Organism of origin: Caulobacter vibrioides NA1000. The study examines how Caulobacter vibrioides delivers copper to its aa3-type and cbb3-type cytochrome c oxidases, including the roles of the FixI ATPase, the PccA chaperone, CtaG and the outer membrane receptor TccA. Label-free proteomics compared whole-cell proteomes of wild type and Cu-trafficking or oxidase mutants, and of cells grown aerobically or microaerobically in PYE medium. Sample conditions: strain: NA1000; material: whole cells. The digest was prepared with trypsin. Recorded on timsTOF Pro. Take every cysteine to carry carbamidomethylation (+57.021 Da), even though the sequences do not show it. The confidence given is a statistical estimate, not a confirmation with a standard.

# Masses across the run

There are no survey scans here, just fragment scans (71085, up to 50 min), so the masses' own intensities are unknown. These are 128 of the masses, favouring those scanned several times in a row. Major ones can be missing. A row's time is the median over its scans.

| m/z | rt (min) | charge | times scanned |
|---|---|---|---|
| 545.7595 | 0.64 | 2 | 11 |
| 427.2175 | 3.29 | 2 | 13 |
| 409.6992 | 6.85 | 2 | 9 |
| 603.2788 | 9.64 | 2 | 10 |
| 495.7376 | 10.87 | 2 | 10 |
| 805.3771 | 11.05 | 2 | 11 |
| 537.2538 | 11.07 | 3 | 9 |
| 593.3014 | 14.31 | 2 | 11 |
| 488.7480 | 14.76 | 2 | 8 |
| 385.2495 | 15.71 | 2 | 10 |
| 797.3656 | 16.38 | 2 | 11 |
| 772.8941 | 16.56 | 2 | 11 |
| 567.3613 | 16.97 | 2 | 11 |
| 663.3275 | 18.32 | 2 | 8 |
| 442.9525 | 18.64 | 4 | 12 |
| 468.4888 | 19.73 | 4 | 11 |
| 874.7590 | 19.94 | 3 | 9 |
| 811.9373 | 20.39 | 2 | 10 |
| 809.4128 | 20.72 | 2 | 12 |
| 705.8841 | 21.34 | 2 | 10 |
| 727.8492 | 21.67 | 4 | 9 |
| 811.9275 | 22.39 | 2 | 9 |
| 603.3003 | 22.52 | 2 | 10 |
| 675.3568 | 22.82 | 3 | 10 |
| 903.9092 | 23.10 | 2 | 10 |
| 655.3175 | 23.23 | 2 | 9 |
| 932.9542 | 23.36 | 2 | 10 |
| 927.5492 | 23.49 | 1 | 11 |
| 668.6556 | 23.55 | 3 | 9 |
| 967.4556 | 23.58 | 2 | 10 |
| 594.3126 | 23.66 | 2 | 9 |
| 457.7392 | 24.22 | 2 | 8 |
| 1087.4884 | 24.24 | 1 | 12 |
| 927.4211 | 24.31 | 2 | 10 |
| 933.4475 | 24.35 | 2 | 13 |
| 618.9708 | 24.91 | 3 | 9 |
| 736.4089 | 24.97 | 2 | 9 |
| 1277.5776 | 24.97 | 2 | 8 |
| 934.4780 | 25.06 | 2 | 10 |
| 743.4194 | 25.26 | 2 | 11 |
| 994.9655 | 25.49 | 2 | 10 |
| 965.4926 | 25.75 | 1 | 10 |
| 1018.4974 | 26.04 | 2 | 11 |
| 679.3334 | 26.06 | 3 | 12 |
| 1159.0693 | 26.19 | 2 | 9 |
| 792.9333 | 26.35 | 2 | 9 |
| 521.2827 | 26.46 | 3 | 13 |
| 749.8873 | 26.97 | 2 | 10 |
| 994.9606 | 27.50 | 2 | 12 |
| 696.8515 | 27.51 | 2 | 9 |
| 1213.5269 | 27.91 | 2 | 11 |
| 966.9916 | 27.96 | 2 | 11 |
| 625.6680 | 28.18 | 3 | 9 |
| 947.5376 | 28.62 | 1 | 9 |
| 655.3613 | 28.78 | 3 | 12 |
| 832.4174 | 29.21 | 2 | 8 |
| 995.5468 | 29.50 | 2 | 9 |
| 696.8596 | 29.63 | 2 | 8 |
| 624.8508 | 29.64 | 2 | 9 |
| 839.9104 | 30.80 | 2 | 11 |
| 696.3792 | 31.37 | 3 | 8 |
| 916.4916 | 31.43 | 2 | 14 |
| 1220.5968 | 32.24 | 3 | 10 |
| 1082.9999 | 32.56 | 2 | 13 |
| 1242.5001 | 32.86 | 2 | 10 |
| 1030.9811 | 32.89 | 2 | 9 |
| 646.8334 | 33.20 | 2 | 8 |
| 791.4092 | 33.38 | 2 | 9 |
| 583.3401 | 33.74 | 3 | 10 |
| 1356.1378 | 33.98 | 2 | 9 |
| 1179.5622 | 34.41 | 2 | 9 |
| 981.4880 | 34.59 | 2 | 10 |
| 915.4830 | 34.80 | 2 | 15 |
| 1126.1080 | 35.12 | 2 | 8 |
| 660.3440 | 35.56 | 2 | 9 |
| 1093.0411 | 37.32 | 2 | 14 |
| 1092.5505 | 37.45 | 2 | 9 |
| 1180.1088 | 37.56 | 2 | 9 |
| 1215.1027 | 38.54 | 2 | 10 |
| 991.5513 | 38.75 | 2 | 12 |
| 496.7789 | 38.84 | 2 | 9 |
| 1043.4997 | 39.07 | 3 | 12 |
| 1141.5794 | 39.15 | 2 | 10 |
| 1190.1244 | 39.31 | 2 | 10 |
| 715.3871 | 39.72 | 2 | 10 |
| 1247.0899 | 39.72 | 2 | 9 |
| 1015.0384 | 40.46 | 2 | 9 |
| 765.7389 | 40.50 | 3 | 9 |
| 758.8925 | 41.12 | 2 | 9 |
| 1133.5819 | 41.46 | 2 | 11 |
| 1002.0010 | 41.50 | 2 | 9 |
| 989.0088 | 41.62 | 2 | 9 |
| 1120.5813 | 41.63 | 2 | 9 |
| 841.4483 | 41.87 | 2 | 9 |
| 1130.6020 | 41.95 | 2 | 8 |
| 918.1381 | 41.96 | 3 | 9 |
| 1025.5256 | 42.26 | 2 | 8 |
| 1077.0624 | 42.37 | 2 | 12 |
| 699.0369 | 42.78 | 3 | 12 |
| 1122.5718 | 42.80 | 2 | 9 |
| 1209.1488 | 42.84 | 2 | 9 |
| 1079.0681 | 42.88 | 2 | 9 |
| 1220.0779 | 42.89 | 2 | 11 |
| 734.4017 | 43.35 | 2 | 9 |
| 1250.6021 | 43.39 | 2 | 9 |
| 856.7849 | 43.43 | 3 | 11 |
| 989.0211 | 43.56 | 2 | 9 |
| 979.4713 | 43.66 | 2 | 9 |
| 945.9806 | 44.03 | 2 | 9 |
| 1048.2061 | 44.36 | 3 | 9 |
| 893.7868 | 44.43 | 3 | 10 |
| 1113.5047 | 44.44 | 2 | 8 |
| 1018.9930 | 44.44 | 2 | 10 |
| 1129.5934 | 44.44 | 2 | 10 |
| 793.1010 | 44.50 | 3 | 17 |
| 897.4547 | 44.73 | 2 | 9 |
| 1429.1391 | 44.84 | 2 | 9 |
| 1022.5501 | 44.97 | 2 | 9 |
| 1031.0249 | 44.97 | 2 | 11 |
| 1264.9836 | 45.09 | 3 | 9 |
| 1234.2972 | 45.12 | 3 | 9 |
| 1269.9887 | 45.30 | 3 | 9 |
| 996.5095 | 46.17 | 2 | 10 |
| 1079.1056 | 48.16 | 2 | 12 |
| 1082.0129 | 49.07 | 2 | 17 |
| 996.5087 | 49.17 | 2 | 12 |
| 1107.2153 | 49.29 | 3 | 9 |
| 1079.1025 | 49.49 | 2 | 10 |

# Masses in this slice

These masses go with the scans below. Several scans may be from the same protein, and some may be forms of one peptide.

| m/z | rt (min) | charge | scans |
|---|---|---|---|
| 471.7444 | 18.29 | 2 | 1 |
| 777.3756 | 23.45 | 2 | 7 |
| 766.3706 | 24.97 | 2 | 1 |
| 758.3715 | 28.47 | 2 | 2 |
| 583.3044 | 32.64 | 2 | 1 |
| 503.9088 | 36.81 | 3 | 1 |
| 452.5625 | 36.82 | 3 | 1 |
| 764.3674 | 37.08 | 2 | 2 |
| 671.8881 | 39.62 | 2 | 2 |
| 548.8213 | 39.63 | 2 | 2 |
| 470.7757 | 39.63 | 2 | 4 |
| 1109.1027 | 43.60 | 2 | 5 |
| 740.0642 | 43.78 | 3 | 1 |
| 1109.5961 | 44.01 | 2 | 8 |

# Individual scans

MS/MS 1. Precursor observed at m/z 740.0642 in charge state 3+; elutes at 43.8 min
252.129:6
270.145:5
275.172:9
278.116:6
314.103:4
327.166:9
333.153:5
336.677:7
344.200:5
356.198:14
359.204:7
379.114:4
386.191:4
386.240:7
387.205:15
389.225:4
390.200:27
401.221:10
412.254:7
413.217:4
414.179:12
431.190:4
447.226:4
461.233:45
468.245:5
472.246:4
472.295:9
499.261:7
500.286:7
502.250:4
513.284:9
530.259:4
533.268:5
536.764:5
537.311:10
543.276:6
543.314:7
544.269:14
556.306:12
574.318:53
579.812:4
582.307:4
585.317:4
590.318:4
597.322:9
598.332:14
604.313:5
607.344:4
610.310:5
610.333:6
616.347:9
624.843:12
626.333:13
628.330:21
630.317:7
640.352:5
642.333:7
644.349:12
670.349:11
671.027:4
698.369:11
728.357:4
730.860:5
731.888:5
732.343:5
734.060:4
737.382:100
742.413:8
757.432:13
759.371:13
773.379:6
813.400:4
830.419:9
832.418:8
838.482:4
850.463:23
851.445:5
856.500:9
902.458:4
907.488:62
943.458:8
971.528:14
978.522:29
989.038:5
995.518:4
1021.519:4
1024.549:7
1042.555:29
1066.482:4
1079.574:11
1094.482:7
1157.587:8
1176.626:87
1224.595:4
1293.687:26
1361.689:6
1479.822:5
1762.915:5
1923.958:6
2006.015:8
Best match: VIMGVGSIVDAPTAGIYIAN(+0.98)GAK
Est. probability: 99%
Peak assignments: 737.382 y7; 1176.626 y12; 907.488 y9; 574.318 y6; 461.233 y5; 1042.555 b11; 978.522 y10; 390.200 y4; 1293.687 b14-H2O; 850.463 y8; 971.528 b10; 626.333 b7-H2O; 757.432 b8; 644.349 b7; 1079.574 y11; 401.221 b4; 472.295 a5; 275.172 y3; 616.347 a7; 327.166 internal PTAG; 856.500 b9; 2006.015 y21; 1024.549 b11-H2O; 500.286 b5; 851.445 y18-NH3^2+; 270.145 internal APT; 344.200 b3; 838.482 b9-H2O; 734.060 prec-H2O^3+; 579.812 y12-H2O^2+

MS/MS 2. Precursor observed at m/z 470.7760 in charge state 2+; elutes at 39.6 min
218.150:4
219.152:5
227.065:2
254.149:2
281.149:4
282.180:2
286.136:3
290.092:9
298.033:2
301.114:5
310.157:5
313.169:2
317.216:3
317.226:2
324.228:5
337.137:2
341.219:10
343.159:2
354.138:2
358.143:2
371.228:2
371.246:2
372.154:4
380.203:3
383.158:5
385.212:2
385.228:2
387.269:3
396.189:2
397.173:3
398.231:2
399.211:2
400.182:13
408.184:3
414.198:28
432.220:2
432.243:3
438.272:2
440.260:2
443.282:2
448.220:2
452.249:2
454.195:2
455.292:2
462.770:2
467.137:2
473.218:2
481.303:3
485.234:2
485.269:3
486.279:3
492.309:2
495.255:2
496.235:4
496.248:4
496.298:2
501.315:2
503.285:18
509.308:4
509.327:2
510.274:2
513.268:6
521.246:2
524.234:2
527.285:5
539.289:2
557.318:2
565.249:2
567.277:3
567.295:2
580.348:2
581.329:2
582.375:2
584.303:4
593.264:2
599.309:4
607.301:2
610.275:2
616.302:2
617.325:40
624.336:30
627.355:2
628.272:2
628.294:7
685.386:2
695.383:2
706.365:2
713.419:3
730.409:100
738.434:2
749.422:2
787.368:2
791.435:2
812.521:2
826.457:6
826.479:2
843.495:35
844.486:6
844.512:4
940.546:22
Best match: PILNADVAK
Est. probability: 99%
Peak assignments: 730.409 y7; 617.325 y6; 843.495 y8; 624.336 b6; 414.198 internal LNAD; 940.546 prec; 503.285 y5; 400.182 internal NADV; 341.219 internal ILN; 826.457 y8-NH3; 324.228 b3; 301.114 internal NAD; 509.308 b5; 599.309 y6-H2O; 218.150 y2; 317.216 y3; 485.269 y5-H2O; 432.243 y4; 438.272 b4; 607.301 b6-NH3

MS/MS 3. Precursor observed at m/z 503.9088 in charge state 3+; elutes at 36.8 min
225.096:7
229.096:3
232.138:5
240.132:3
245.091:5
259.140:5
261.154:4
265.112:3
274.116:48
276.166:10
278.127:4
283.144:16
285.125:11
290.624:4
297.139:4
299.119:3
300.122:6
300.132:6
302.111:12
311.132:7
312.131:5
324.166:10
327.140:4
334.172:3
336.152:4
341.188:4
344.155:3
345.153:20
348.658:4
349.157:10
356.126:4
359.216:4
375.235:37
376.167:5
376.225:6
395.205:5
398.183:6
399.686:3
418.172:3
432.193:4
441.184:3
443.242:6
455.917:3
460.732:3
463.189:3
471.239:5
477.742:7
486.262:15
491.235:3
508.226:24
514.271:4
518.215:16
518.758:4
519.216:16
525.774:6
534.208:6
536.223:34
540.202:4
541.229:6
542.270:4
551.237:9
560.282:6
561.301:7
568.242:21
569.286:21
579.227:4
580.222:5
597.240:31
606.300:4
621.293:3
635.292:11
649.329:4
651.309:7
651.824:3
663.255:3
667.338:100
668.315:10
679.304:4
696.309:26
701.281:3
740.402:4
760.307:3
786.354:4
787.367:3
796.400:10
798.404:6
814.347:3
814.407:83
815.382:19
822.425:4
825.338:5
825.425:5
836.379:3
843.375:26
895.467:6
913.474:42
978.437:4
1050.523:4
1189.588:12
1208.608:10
Best match: GD(-18.01)FASHVFYEVTR
Est. probability: 80%
Peak assignments: 667.338 y5; 814.407 y6; 274.116 a3; 913.474 y7; 375.235 y3; 597.240 b6; 696.309 b7; 843.375 b8; 569.286 y9^2+; 568.242 b10^2+; 815.382 a8; 486.262 y4-H2O; 302.111 b3; 1208.608 y10; 324.166 internal SHV; 796.400 y6-H2O; 276.166 y2; 668.315 a7; 225.096 internal SH; 560.282 y9-H2O^2+; 895.467 y7-H2O; 525.774 y8^2+; 259.140 y2-NH3; 245.091 internal D(-18.01)F; 395.205 internal ASHV; 649.329 y5-H2O; 579.227 b6-H2O; 348.658 b7^2+; 1050.523 y8; 299.119 b6^2+; 334.172 y5^2+

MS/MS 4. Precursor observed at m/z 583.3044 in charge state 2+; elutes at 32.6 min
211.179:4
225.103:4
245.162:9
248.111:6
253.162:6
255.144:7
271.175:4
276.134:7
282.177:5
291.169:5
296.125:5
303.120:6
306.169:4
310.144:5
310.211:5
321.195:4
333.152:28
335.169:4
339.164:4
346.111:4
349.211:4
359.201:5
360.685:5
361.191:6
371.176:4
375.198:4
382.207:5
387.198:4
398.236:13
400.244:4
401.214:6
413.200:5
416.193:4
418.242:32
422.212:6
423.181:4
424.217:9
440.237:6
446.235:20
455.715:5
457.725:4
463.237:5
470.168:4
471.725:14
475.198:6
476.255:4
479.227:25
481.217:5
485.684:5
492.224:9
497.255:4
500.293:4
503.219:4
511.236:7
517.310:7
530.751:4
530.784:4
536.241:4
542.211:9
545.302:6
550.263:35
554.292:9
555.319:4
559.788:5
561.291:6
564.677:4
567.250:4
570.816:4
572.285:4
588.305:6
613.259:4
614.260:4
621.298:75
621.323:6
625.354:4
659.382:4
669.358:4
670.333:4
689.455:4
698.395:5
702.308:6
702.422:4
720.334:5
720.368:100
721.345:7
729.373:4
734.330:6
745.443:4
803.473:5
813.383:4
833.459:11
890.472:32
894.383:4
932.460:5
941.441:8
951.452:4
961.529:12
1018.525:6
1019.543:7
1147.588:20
Best match: FGAGIVAAGMGSK
Est. probability: 99%
Peak assignments: 720.368 y8; 621.298 y7; 550.263 y6; 418.242 a5; 890.472 y10; 333.152 b4; 479.227 y5; 446.235 b5; 961.529 y11; 833.459 y9; 517.310 a6; 276.134 b3; 422.212 y4; 1018.525 y12; 545.302 b6; 291.169 y3; 360.685 y8^2+; 932.460 b11

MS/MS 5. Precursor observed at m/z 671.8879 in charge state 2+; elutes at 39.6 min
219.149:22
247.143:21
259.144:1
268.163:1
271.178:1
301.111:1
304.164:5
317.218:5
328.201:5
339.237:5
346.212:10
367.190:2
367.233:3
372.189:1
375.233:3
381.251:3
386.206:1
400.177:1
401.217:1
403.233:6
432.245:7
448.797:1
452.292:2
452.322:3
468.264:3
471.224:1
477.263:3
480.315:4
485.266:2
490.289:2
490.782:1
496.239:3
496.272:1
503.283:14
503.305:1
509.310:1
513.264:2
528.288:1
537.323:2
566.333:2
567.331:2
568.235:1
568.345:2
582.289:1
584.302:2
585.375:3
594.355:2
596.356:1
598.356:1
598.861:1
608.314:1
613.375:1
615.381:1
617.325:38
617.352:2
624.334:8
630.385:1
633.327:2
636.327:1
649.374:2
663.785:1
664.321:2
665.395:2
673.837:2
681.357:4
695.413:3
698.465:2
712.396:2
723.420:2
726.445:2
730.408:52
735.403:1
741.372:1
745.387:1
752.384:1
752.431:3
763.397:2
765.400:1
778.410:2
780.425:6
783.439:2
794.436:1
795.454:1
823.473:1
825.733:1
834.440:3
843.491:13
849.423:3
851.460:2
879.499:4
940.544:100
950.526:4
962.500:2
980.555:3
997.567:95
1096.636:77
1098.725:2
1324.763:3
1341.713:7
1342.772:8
Compared with scan 2, the neutral mass is about 402.22 Da heavier. The peaks in common include scan 2's y3, y4, y5, y6, y7 and y8.
Best match: FVVGPILNADVAK
Est. probability: 99%
Peak assignments: 940.544 y9; 997.567 y10; 1096.636 y11; 730.408 y7; 617.325 y6; 219.149 a2; 247.143 b2; 503.283 y5; 843.491 y8; 346.212 b3; 1342.772 prec; 624.334 internal PILNAD; 432.245 y4; 403.233 b4; 328.201 b3-H2O; 317.218 y3; 367.233 internal VGPI; 585.375 a6; 381.251 internal GPIL; 712.396 y7-H2O; 485.266 y5-H2O; 268.163 internal GPI; 598.861 y12^2+ iso1; 509.310 internal PILNA; 823.473 b8-NH3; 598.356 y12^2+; 613.375 b6

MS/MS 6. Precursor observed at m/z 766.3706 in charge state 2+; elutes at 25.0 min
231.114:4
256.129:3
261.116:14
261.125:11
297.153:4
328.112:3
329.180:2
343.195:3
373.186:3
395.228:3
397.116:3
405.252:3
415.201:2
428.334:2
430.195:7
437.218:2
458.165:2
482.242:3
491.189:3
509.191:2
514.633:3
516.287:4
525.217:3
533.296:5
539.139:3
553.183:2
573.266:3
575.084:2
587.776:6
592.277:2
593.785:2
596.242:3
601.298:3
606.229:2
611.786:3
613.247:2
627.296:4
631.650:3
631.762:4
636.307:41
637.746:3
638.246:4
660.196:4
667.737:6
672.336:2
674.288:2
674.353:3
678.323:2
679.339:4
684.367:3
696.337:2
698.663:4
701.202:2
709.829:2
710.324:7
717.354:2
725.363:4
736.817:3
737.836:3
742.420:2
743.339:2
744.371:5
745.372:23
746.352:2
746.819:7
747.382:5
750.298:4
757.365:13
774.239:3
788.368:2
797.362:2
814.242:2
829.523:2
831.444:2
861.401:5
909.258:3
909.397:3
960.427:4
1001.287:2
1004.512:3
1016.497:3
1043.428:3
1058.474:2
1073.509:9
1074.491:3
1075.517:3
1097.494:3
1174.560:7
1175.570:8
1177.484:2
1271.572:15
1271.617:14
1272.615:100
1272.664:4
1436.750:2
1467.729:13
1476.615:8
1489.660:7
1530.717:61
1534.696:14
Best match: IM(+15.99)PTGGVDPDEASVK
Est. probability: 99%
Peak assignments: 636.307 y13^2+; 745.372 y7; 1271.617 y13; 757.365 prec-H2O^2+; 261.125 b2; 1073.509 y11; 1175.570 y12 iso1; 1174.560 y12; 587.776 y12^2+; 533.296 y5; 627.296 y13-H2O^2+; 395.228 b4-CH4SO; 256.129 internal PTG; 328.112 internal DPD; 373.186 y7^2+; 1016.497 y10; 573.266 b6; 709.829 y14^2+; 672.336 b7

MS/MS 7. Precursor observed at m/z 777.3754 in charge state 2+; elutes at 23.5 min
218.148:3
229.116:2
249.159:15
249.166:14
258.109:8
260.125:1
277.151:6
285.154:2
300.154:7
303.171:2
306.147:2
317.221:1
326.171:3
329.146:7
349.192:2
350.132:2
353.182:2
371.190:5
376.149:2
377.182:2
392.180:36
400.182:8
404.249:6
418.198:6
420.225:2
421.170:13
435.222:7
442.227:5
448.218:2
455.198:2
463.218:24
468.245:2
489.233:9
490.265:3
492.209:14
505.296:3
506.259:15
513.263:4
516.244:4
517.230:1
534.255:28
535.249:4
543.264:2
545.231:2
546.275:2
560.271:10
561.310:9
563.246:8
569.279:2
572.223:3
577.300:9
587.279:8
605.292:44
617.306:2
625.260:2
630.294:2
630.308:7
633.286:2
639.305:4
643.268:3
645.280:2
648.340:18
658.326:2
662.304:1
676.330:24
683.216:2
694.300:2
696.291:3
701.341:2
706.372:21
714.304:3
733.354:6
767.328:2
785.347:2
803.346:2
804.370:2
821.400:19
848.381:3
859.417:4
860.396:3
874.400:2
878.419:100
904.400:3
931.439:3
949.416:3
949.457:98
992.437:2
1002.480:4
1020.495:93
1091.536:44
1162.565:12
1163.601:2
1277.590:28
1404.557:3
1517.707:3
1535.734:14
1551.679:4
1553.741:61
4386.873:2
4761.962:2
Best match: YDLACVVGLEQMR
Est. probability: 50%
Alternatives: YLDACVVGLEQMR - 40%
Two adjacent residues could be the other way round.
Peak assignments, taking the likeliest candidate: 878.419 b8; 1553.741 prec; 1091.536 y9; 392.180 b3; 463.218 b4; 821.400 b7; 1162.565 y10; 300.154 internal DLA; 435.222 a4; 733.354 y6; 371.190 internal LEQ; 860.396 b8-H2O; 546.275 y9^2+; 658.326 y5-H2O; 353.182 internal LEQ-H2O

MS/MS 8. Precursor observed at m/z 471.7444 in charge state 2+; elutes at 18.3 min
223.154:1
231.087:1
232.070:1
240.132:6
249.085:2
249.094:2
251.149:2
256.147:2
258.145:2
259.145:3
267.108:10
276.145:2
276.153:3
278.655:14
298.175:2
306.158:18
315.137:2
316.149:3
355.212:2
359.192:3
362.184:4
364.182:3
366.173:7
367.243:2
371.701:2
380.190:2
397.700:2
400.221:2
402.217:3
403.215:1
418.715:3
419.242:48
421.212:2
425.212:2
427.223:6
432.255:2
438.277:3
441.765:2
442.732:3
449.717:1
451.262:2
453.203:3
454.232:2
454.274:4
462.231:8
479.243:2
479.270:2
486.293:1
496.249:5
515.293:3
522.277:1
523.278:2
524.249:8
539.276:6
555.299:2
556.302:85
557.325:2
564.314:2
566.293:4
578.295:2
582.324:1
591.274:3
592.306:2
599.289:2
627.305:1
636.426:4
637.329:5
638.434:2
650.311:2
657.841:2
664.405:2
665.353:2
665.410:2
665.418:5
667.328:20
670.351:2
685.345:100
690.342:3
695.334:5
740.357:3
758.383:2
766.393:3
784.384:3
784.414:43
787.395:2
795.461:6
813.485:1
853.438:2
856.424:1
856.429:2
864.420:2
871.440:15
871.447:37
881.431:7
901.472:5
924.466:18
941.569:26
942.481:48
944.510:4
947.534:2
Best match: LDSAHLMR
Est. probability: 80%
Peak assignments: 556.302 y4; 942.481 prec; 419.242 y3; 306.158 y2; 278.655 y4^2+; 524.249 b5; 539.276 y4-NH3; 496.249 a5; 637.329 b6; 402.217 y3-NH3; 316.149 b3

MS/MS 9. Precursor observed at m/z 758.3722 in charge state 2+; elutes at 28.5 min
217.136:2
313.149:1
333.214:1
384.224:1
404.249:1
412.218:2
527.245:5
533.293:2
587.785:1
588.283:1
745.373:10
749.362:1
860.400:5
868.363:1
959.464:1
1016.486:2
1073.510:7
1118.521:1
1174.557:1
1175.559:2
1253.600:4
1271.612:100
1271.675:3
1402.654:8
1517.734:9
Against scan 6, the neutral mass is about 16.00 Da lighter. The peaks in common include that scan's y5, y7, y10, y11, y12, y12^2+ and y13.
Best match: IMPTGGVDPDEASVK
Est. probability: 99%
Peak assignments: 1271.612 y13; 745.373 y7; 1402.654 y14; 1073.510 y11; 527.245 internal PTGGVD; 860.400 y8; 1253.600 y13-H2O; 1016.486 y10; 412.218 internal PTGGV; 1175.559 y12 iso1; 533.293 y5; 217.136 a2; 959.464 y9; 588.283 y12^2+ iso1; 1174.557 y12; 587.785 y12^2+; 333.214 y3; 313.149 internal PTGG; 404.249 y4; 749.362 prec-H2O^2+

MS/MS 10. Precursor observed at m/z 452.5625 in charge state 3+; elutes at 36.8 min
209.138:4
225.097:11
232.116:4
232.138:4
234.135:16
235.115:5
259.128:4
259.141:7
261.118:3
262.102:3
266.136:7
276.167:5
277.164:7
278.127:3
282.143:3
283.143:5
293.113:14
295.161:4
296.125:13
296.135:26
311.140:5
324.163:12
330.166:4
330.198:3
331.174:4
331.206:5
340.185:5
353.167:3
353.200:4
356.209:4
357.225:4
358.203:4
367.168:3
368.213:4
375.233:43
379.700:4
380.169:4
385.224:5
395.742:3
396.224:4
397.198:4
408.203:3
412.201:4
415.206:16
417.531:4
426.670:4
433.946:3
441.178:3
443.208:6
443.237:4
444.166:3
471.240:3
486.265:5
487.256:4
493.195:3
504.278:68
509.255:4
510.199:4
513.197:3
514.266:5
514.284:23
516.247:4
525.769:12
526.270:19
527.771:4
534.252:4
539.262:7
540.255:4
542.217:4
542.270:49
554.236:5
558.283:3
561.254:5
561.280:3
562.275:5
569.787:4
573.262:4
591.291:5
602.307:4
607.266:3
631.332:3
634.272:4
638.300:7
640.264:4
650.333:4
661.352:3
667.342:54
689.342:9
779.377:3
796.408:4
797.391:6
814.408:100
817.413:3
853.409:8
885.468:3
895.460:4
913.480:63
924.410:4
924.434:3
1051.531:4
Best match: FASHVFYEVTR
Est. probability: 99%
Peak assignments: 814.408 y6; 504.278 y4; 913.480 y7; 667.342 y5; 542.270 b5; 375.233 y3; 296.135 internal ASH; 415.206 a4; 293.113 internal YE; 525.769 y8^2+; 225.097 internal SH; 689.342 b6; 259.141 y2-NH3; 797.391 y6-NH3; 443.208 b4; 311.140 internal FY; 486.265 y4-H2O; 591.291 b10^2+; 283.143 internal FY-CO; 276.167 y2; 358.203 y3-NH3; 796.408 y6-H2O; 357.225 y3-H2O; 330.166 internal EVT; 895.460 y7-H2O; 487.256 y4-NH3; 278.127 internal ASH-H2O

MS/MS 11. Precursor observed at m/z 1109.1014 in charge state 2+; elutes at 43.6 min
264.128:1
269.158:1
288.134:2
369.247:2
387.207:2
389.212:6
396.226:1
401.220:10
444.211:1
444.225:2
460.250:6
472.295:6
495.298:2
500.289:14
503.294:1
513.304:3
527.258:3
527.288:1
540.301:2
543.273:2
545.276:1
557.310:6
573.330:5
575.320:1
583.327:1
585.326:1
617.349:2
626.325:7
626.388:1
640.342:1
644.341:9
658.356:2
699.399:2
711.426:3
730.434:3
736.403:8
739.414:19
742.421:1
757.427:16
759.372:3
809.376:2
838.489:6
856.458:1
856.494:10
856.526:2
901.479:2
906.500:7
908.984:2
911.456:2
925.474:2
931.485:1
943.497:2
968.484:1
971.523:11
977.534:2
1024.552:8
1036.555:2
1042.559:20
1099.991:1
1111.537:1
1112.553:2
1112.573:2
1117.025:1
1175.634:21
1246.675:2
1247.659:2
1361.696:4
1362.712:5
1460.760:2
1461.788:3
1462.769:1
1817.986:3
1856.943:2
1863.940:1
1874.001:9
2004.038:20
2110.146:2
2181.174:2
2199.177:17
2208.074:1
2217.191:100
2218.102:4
Against scan 1, the neutral mass is about 0.98 Da lighter. Recurring here: that scan's b4, b5, b7, b8, b9, b10 and b11. Shifted by that mass: that scan's y4 to 389.212, y5 to 460.250, y6 to 573.330, y7 to 736.403, y9 to 906.500.
Best match: VIMGVGSIVDAPTAGIYIANGAK
Est. probability: 99%
Peak assignments: 2217.191 prec; 1175.634 y12; 1042.559 b11; 739.414 b8-H2O; 757.427 b8; 500.289 b5; 971.523 b10; 856.494 b9; 401.220 b4; 644.341 b7; 1874.001 y20; 1024.552 b11-H2O; 736.403 y7; 626.325 b7-H2O; 906.500 y9; 460.250 y5; 838.489 b9-H2O; 389.212 y4; 472.295 a5; 557.310 b6; 573.330 y6; 1361.696 y14; 1246.675 y13; 1460.760 y15; 908.984 y19^2+; 288.134 internal MGV; 977.534 y10; 1856.943 y20-NH3

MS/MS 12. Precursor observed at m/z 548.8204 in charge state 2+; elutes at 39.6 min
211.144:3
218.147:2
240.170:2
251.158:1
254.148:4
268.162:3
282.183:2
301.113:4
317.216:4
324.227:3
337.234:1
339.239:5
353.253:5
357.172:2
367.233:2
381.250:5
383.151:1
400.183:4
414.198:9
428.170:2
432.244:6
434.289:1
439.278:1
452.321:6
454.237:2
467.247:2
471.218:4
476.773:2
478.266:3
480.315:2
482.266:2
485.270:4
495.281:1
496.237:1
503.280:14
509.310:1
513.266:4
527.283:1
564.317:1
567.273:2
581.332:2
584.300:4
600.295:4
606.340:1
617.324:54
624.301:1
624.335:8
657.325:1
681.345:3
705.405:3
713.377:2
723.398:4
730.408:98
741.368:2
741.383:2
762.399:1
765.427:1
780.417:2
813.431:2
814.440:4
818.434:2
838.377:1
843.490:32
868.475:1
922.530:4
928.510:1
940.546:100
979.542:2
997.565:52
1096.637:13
Relative to scan 2, this peptide measures about 156.09 Da heavier. The peaks in common include scan 2's y2, y3, y4, y5, y6, y7 and y8. Moved by the same mass: that scan's b3 to 480.315 (b5 here), b6 to 780.417 (b8 here).
Best match: VGPILNADVAK
Est. probability: 99%
Peak assignments: 940.546 y9; 730.408 y7; 617.324 y6; 997.565 y10; 843.490 y8; 503.280 y5; 1096.637 prec; 414.198 internal LNAD; 624.335 internal PILNAD; 432.244 y4; 452.321 a5; 339.239 a4; 381.250 internal GPIL; 922.530 y9-H2O; 485.270 y5-H2O; 400.183 internal NADV; 301.113 internal NAD; 317.216 y3; 254.148 b3; 600.295 y6-NH3; 268.162 internal GPI; 211.144 internal PI; 324.227 internal PIL; 367.233 b4; 218.147 y2; 713.377 y7-NH3; 780.417 b8; 979.542 y10-H2O; 480.315 b5

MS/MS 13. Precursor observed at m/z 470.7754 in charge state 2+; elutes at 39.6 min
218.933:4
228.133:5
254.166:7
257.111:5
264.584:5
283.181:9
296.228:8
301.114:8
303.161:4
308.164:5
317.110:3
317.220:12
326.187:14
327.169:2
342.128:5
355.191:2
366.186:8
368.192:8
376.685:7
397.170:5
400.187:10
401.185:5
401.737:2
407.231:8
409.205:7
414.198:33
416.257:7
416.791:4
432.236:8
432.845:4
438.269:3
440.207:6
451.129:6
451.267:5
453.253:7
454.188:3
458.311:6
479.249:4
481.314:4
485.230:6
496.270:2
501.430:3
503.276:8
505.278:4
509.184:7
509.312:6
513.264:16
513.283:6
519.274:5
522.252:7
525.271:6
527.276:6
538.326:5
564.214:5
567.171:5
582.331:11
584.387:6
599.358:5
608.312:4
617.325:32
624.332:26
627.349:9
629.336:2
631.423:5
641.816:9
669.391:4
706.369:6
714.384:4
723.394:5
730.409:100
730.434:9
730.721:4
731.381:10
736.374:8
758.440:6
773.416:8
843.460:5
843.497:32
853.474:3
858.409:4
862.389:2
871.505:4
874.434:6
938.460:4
Same precursor as scan 2 and at about the same time. The peaks in common include that scan's b4, b5, b6, y3, y5, y6, y7 and y8.
Best match: PILNADVAK
Est. probability: 99%
Peak assignments: 730.409 y7; 414.198 internal LNAD; 617.325 y6; 843.497 y8; 624.332 b6; 317.220 y3; 296.228 a3; 503.276 y5; 301.114 internal NAD; 706.369 b7-NH3; 509.312 b5; 723.394 b7; 481.314 a5; 438.269 b4

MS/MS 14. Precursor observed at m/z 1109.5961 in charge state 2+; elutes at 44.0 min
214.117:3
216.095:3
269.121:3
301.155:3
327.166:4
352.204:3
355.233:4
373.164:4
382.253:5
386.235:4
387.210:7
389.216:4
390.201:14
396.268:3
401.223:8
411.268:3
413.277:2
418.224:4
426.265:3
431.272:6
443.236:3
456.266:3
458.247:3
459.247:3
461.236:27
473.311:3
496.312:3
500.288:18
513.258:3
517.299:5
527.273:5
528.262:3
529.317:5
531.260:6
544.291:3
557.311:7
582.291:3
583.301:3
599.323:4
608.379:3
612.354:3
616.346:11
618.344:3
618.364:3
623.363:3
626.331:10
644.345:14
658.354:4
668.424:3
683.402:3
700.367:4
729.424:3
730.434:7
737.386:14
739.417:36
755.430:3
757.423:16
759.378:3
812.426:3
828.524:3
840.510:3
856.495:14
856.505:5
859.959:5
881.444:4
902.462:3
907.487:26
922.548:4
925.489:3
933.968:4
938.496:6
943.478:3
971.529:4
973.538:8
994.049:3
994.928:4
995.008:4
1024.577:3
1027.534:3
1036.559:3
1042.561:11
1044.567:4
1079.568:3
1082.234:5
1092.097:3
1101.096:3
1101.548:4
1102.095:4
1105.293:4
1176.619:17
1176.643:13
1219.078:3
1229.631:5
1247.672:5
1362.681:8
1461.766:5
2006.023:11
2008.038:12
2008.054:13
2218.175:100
Best match: VIMGVGSIVDAPTAGIYIAN(+0.98)GAK
Est. probability: 25%
Peak assignments: 2218.175 prec; 739.417 b8-H2O; 461.236 y5; 907.487 y9; 500.288 b5; 1176.619 y12; 757.423 b8; 390.201 y4; 737.386 y7; 644.345 b7; 856.495 b9; 1042.561 b11; 616.346 a7; 2006.023 y21; 626.331 b7-H2O; 1362.681 y14; 401.223 b4; 557.311 b6; 1461.766 y15; 1247.672 y13; 529.317 a6; 1229.631 y13-H2O; 859.959 y18^2+; 373.164 y4-NH3; 971.529 b10; 995.008 y21-NH3^2+; 327.166 internal PTAG; 1101.096 prec-NH3^2+; 1079.568 y11; 214.117 internal GVG

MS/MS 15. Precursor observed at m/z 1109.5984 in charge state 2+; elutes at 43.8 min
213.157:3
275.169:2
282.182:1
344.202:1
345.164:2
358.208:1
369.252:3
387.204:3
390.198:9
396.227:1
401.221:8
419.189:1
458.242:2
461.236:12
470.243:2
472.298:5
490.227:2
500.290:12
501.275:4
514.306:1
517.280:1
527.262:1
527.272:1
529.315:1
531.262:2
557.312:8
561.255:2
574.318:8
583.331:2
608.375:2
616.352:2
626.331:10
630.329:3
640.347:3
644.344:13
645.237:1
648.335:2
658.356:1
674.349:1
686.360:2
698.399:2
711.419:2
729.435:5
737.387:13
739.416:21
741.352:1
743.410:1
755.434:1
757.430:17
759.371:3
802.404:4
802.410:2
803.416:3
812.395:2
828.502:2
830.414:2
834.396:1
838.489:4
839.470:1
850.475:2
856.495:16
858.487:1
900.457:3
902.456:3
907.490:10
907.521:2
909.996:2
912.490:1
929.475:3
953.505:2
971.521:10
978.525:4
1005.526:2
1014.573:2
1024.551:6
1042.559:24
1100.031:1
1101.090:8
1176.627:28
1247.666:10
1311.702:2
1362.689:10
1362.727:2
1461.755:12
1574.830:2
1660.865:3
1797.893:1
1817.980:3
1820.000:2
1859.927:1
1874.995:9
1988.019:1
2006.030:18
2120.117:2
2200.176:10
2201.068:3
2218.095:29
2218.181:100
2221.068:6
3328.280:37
The same neutral mass as scan 1, in a different charge state and at about the same time. Shared peaks include scan 1's y5, y6, y7, y8, y9, y10, y12 and y21.
Best match: VIMGVGSIVDAPTAGIYIAN(+0.98)GAK
Est. probability: 98%
Peak assignments: 2218.181 prec; 1176.627 y12; 1042.559 b11; 739.416 b8-H2O; 2006.030 y21; 757.430 b8; 856.495 b9; 644.344 b7; 737.387 y7; 461.236 y5; 1461.755 y15; 500.290 b5; 907.490 y9; 1362.689 y14; 971.521 b10; 1247.666 y13; 626.331 b7-H2O; 1874.995 y20; 390.198 y4; 401.221 b4; 574.318 y6; 557.312 b6; 1101.090 prec-NH3^2+; 1024.551 b11-H2O; 472.298 a5; 729.435 a8; 838.489 b9-H2O; 978.525 y10; 1817.980 y19; 213.157 b2; 929.475 y20-NH3^2+; 1311.702 b14; 616.352 a7; 953.505 b10-H2O; 828.502 a9; 1574.830 y16; 850.475 y8; 275.169 y3; 1988.019 y21-H2O; 344.202 b3; 529.315 a6

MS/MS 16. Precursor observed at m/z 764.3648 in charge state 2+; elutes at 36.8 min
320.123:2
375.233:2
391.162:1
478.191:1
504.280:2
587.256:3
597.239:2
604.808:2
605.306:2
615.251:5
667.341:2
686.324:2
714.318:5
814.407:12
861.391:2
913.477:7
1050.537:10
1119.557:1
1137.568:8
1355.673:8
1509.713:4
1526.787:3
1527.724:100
Compared with scan 10, this peptide measures about 172.05 Da heavier. Shared peaks include that scan's y3, y4, y5, y6 and y7. Moved by the same mass: scan 10's b4 to 615.251 (b6 here), b5 to 714.318 (b7 here), b6 to 861.391 (b8 here).
Best match: GDFASHVFYEVTR
Est. probability: 99%
Peak assignments: 1527.724 prec; 814.407 y6; 1050.537 y8; 1355.673 y11; 1137.568 y9; 913.477 y7; 714.318 b7; 615.251 b6; 587.256 a6; 320.123 b3; 667.341 y5; 686.324 a7; 605.306 y10^2+ iso1; 597.239 b6-H2O; 375.233 y3; 861.391 b8; 504.280 y4; 604.808 y10^2+; 478.191 b5; 391.162 b4; 1119.557 y9-H2O

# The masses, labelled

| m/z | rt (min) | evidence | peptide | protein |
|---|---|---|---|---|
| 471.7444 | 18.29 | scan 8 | LDSAHLMR (uncertain) | Acetyl-CoA acetyltransferase (A0A258CP48), if the peptide is right |
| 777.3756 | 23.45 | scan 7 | YDLACVVGLEQMR (uncertain) | Acetyl-CoA acetyltransferase (A0A258CP48), if the peptide is right |
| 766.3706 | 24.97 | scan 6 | IM(+15.99)PTGGVDPDEASVK | 4-hydroxy-2-oxoglutarate aldolase/2-dehydro-3-deoxyphosphogluconate aldolase (A0A0H3C6Y5) |
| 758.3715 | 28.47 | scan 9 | IMPTGGVDPDEASVK | 4-hydroxy-2-oxoglutarate aldolase/2-dehydro-3-deoxyphosphogluconate aldolase (A0A0H3C6Y5) |
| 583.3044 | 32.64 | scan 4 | FGAGIVAAGMGSK | 4-hydroxy-2-oxoglutarate aldolase/2-dehydro-3-deoxyphosphogluconate aldolase (A0A0H3C6Y5) |
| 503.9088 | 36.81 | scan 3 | GD(-18.01)FASHVFYEVTR (uncertain) | 4-hydroxy-2-oxoglutarate aldolase/2-dehydro-3-deoxyphosphogluconate aldolase (A0A0H3C6Y5), if the peptide is right |
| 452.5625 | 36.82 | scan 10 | FASHVFYEVTR | 4-hydroxy-2-oxoglutarate aldolase/2-dehydro-3-deoxyphosphogluconate aldolase (A0A0H3C6Y5) |
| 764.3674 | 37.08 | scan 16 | GDFASHVFYEVTR | 4-hydroxy-2-oxoglutarate aldolase/2-dehydro-3-deoxyphosphogluconate aldolase (A0A0H3C6Y5) |
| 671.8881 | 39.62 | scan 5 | FVVGPILNADVAK | 4-hydroxy-2-oxoglutarate aldolase/2-dehydro-3-deoxyphosphogluconate aldolase (A0A0H3C6Y5) |
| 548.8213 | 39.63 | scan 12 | VGPILNADVAK | 4-hydroxy-2-oxoglutarate aldolase/2-dehydro-3-deoxyphosphogluconate aldolase (A0A0H3C6Y5) |
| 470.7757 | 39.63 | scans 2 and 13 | PILNADVAK | 4-hydroxy-2-oxoglutarate aldolase/2-dehydro-3-deoxyphosphogluconate aldolase (A0A0H3C6Y5) |
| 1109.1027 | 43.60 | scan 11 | VIMGVGSIVDAPTAGIYIANGAK | 4-hydroxy-2-oxoglutarate aldolase/2-dehydro-3-deoxyphosphogluconate aldolase (A0A0H3C6Y5) |
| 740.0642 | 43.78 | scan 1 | VIMGVGSIVDAPTAGIYIAN(+0.98)GAK | 4-hydroxy-2-oxoglutarate aldolase/2-dehydro-3-deoxyphosphogluconate aldolase (A0A0H3C6Y5) |
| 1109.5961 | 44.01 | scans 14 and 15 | VIMGVGSIVDAPTAGIYIAN(+0.98)GAK | 4-hydroxy-2-oxoglutarate aldolase/2-dehydro-3-deoxyphosphogluconate aldolase (A0A0H3C6Y5) |

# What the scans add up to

- Scans 1, 2, 4, 5, 6, 9, 10, 11, 12, 13, 15 and 16: 8 peptides of 4-hydroxy-2-oxoglutarate aldolase/2-dehydro-3-deoxyphosphogluconate aldolase (CCNA_01562, A0A0H3C6Y5). These scans cover residues 50-62, 71-106, 162-176 and 179-191 of its 224 residues. Scans 3 and 14 may belong here too.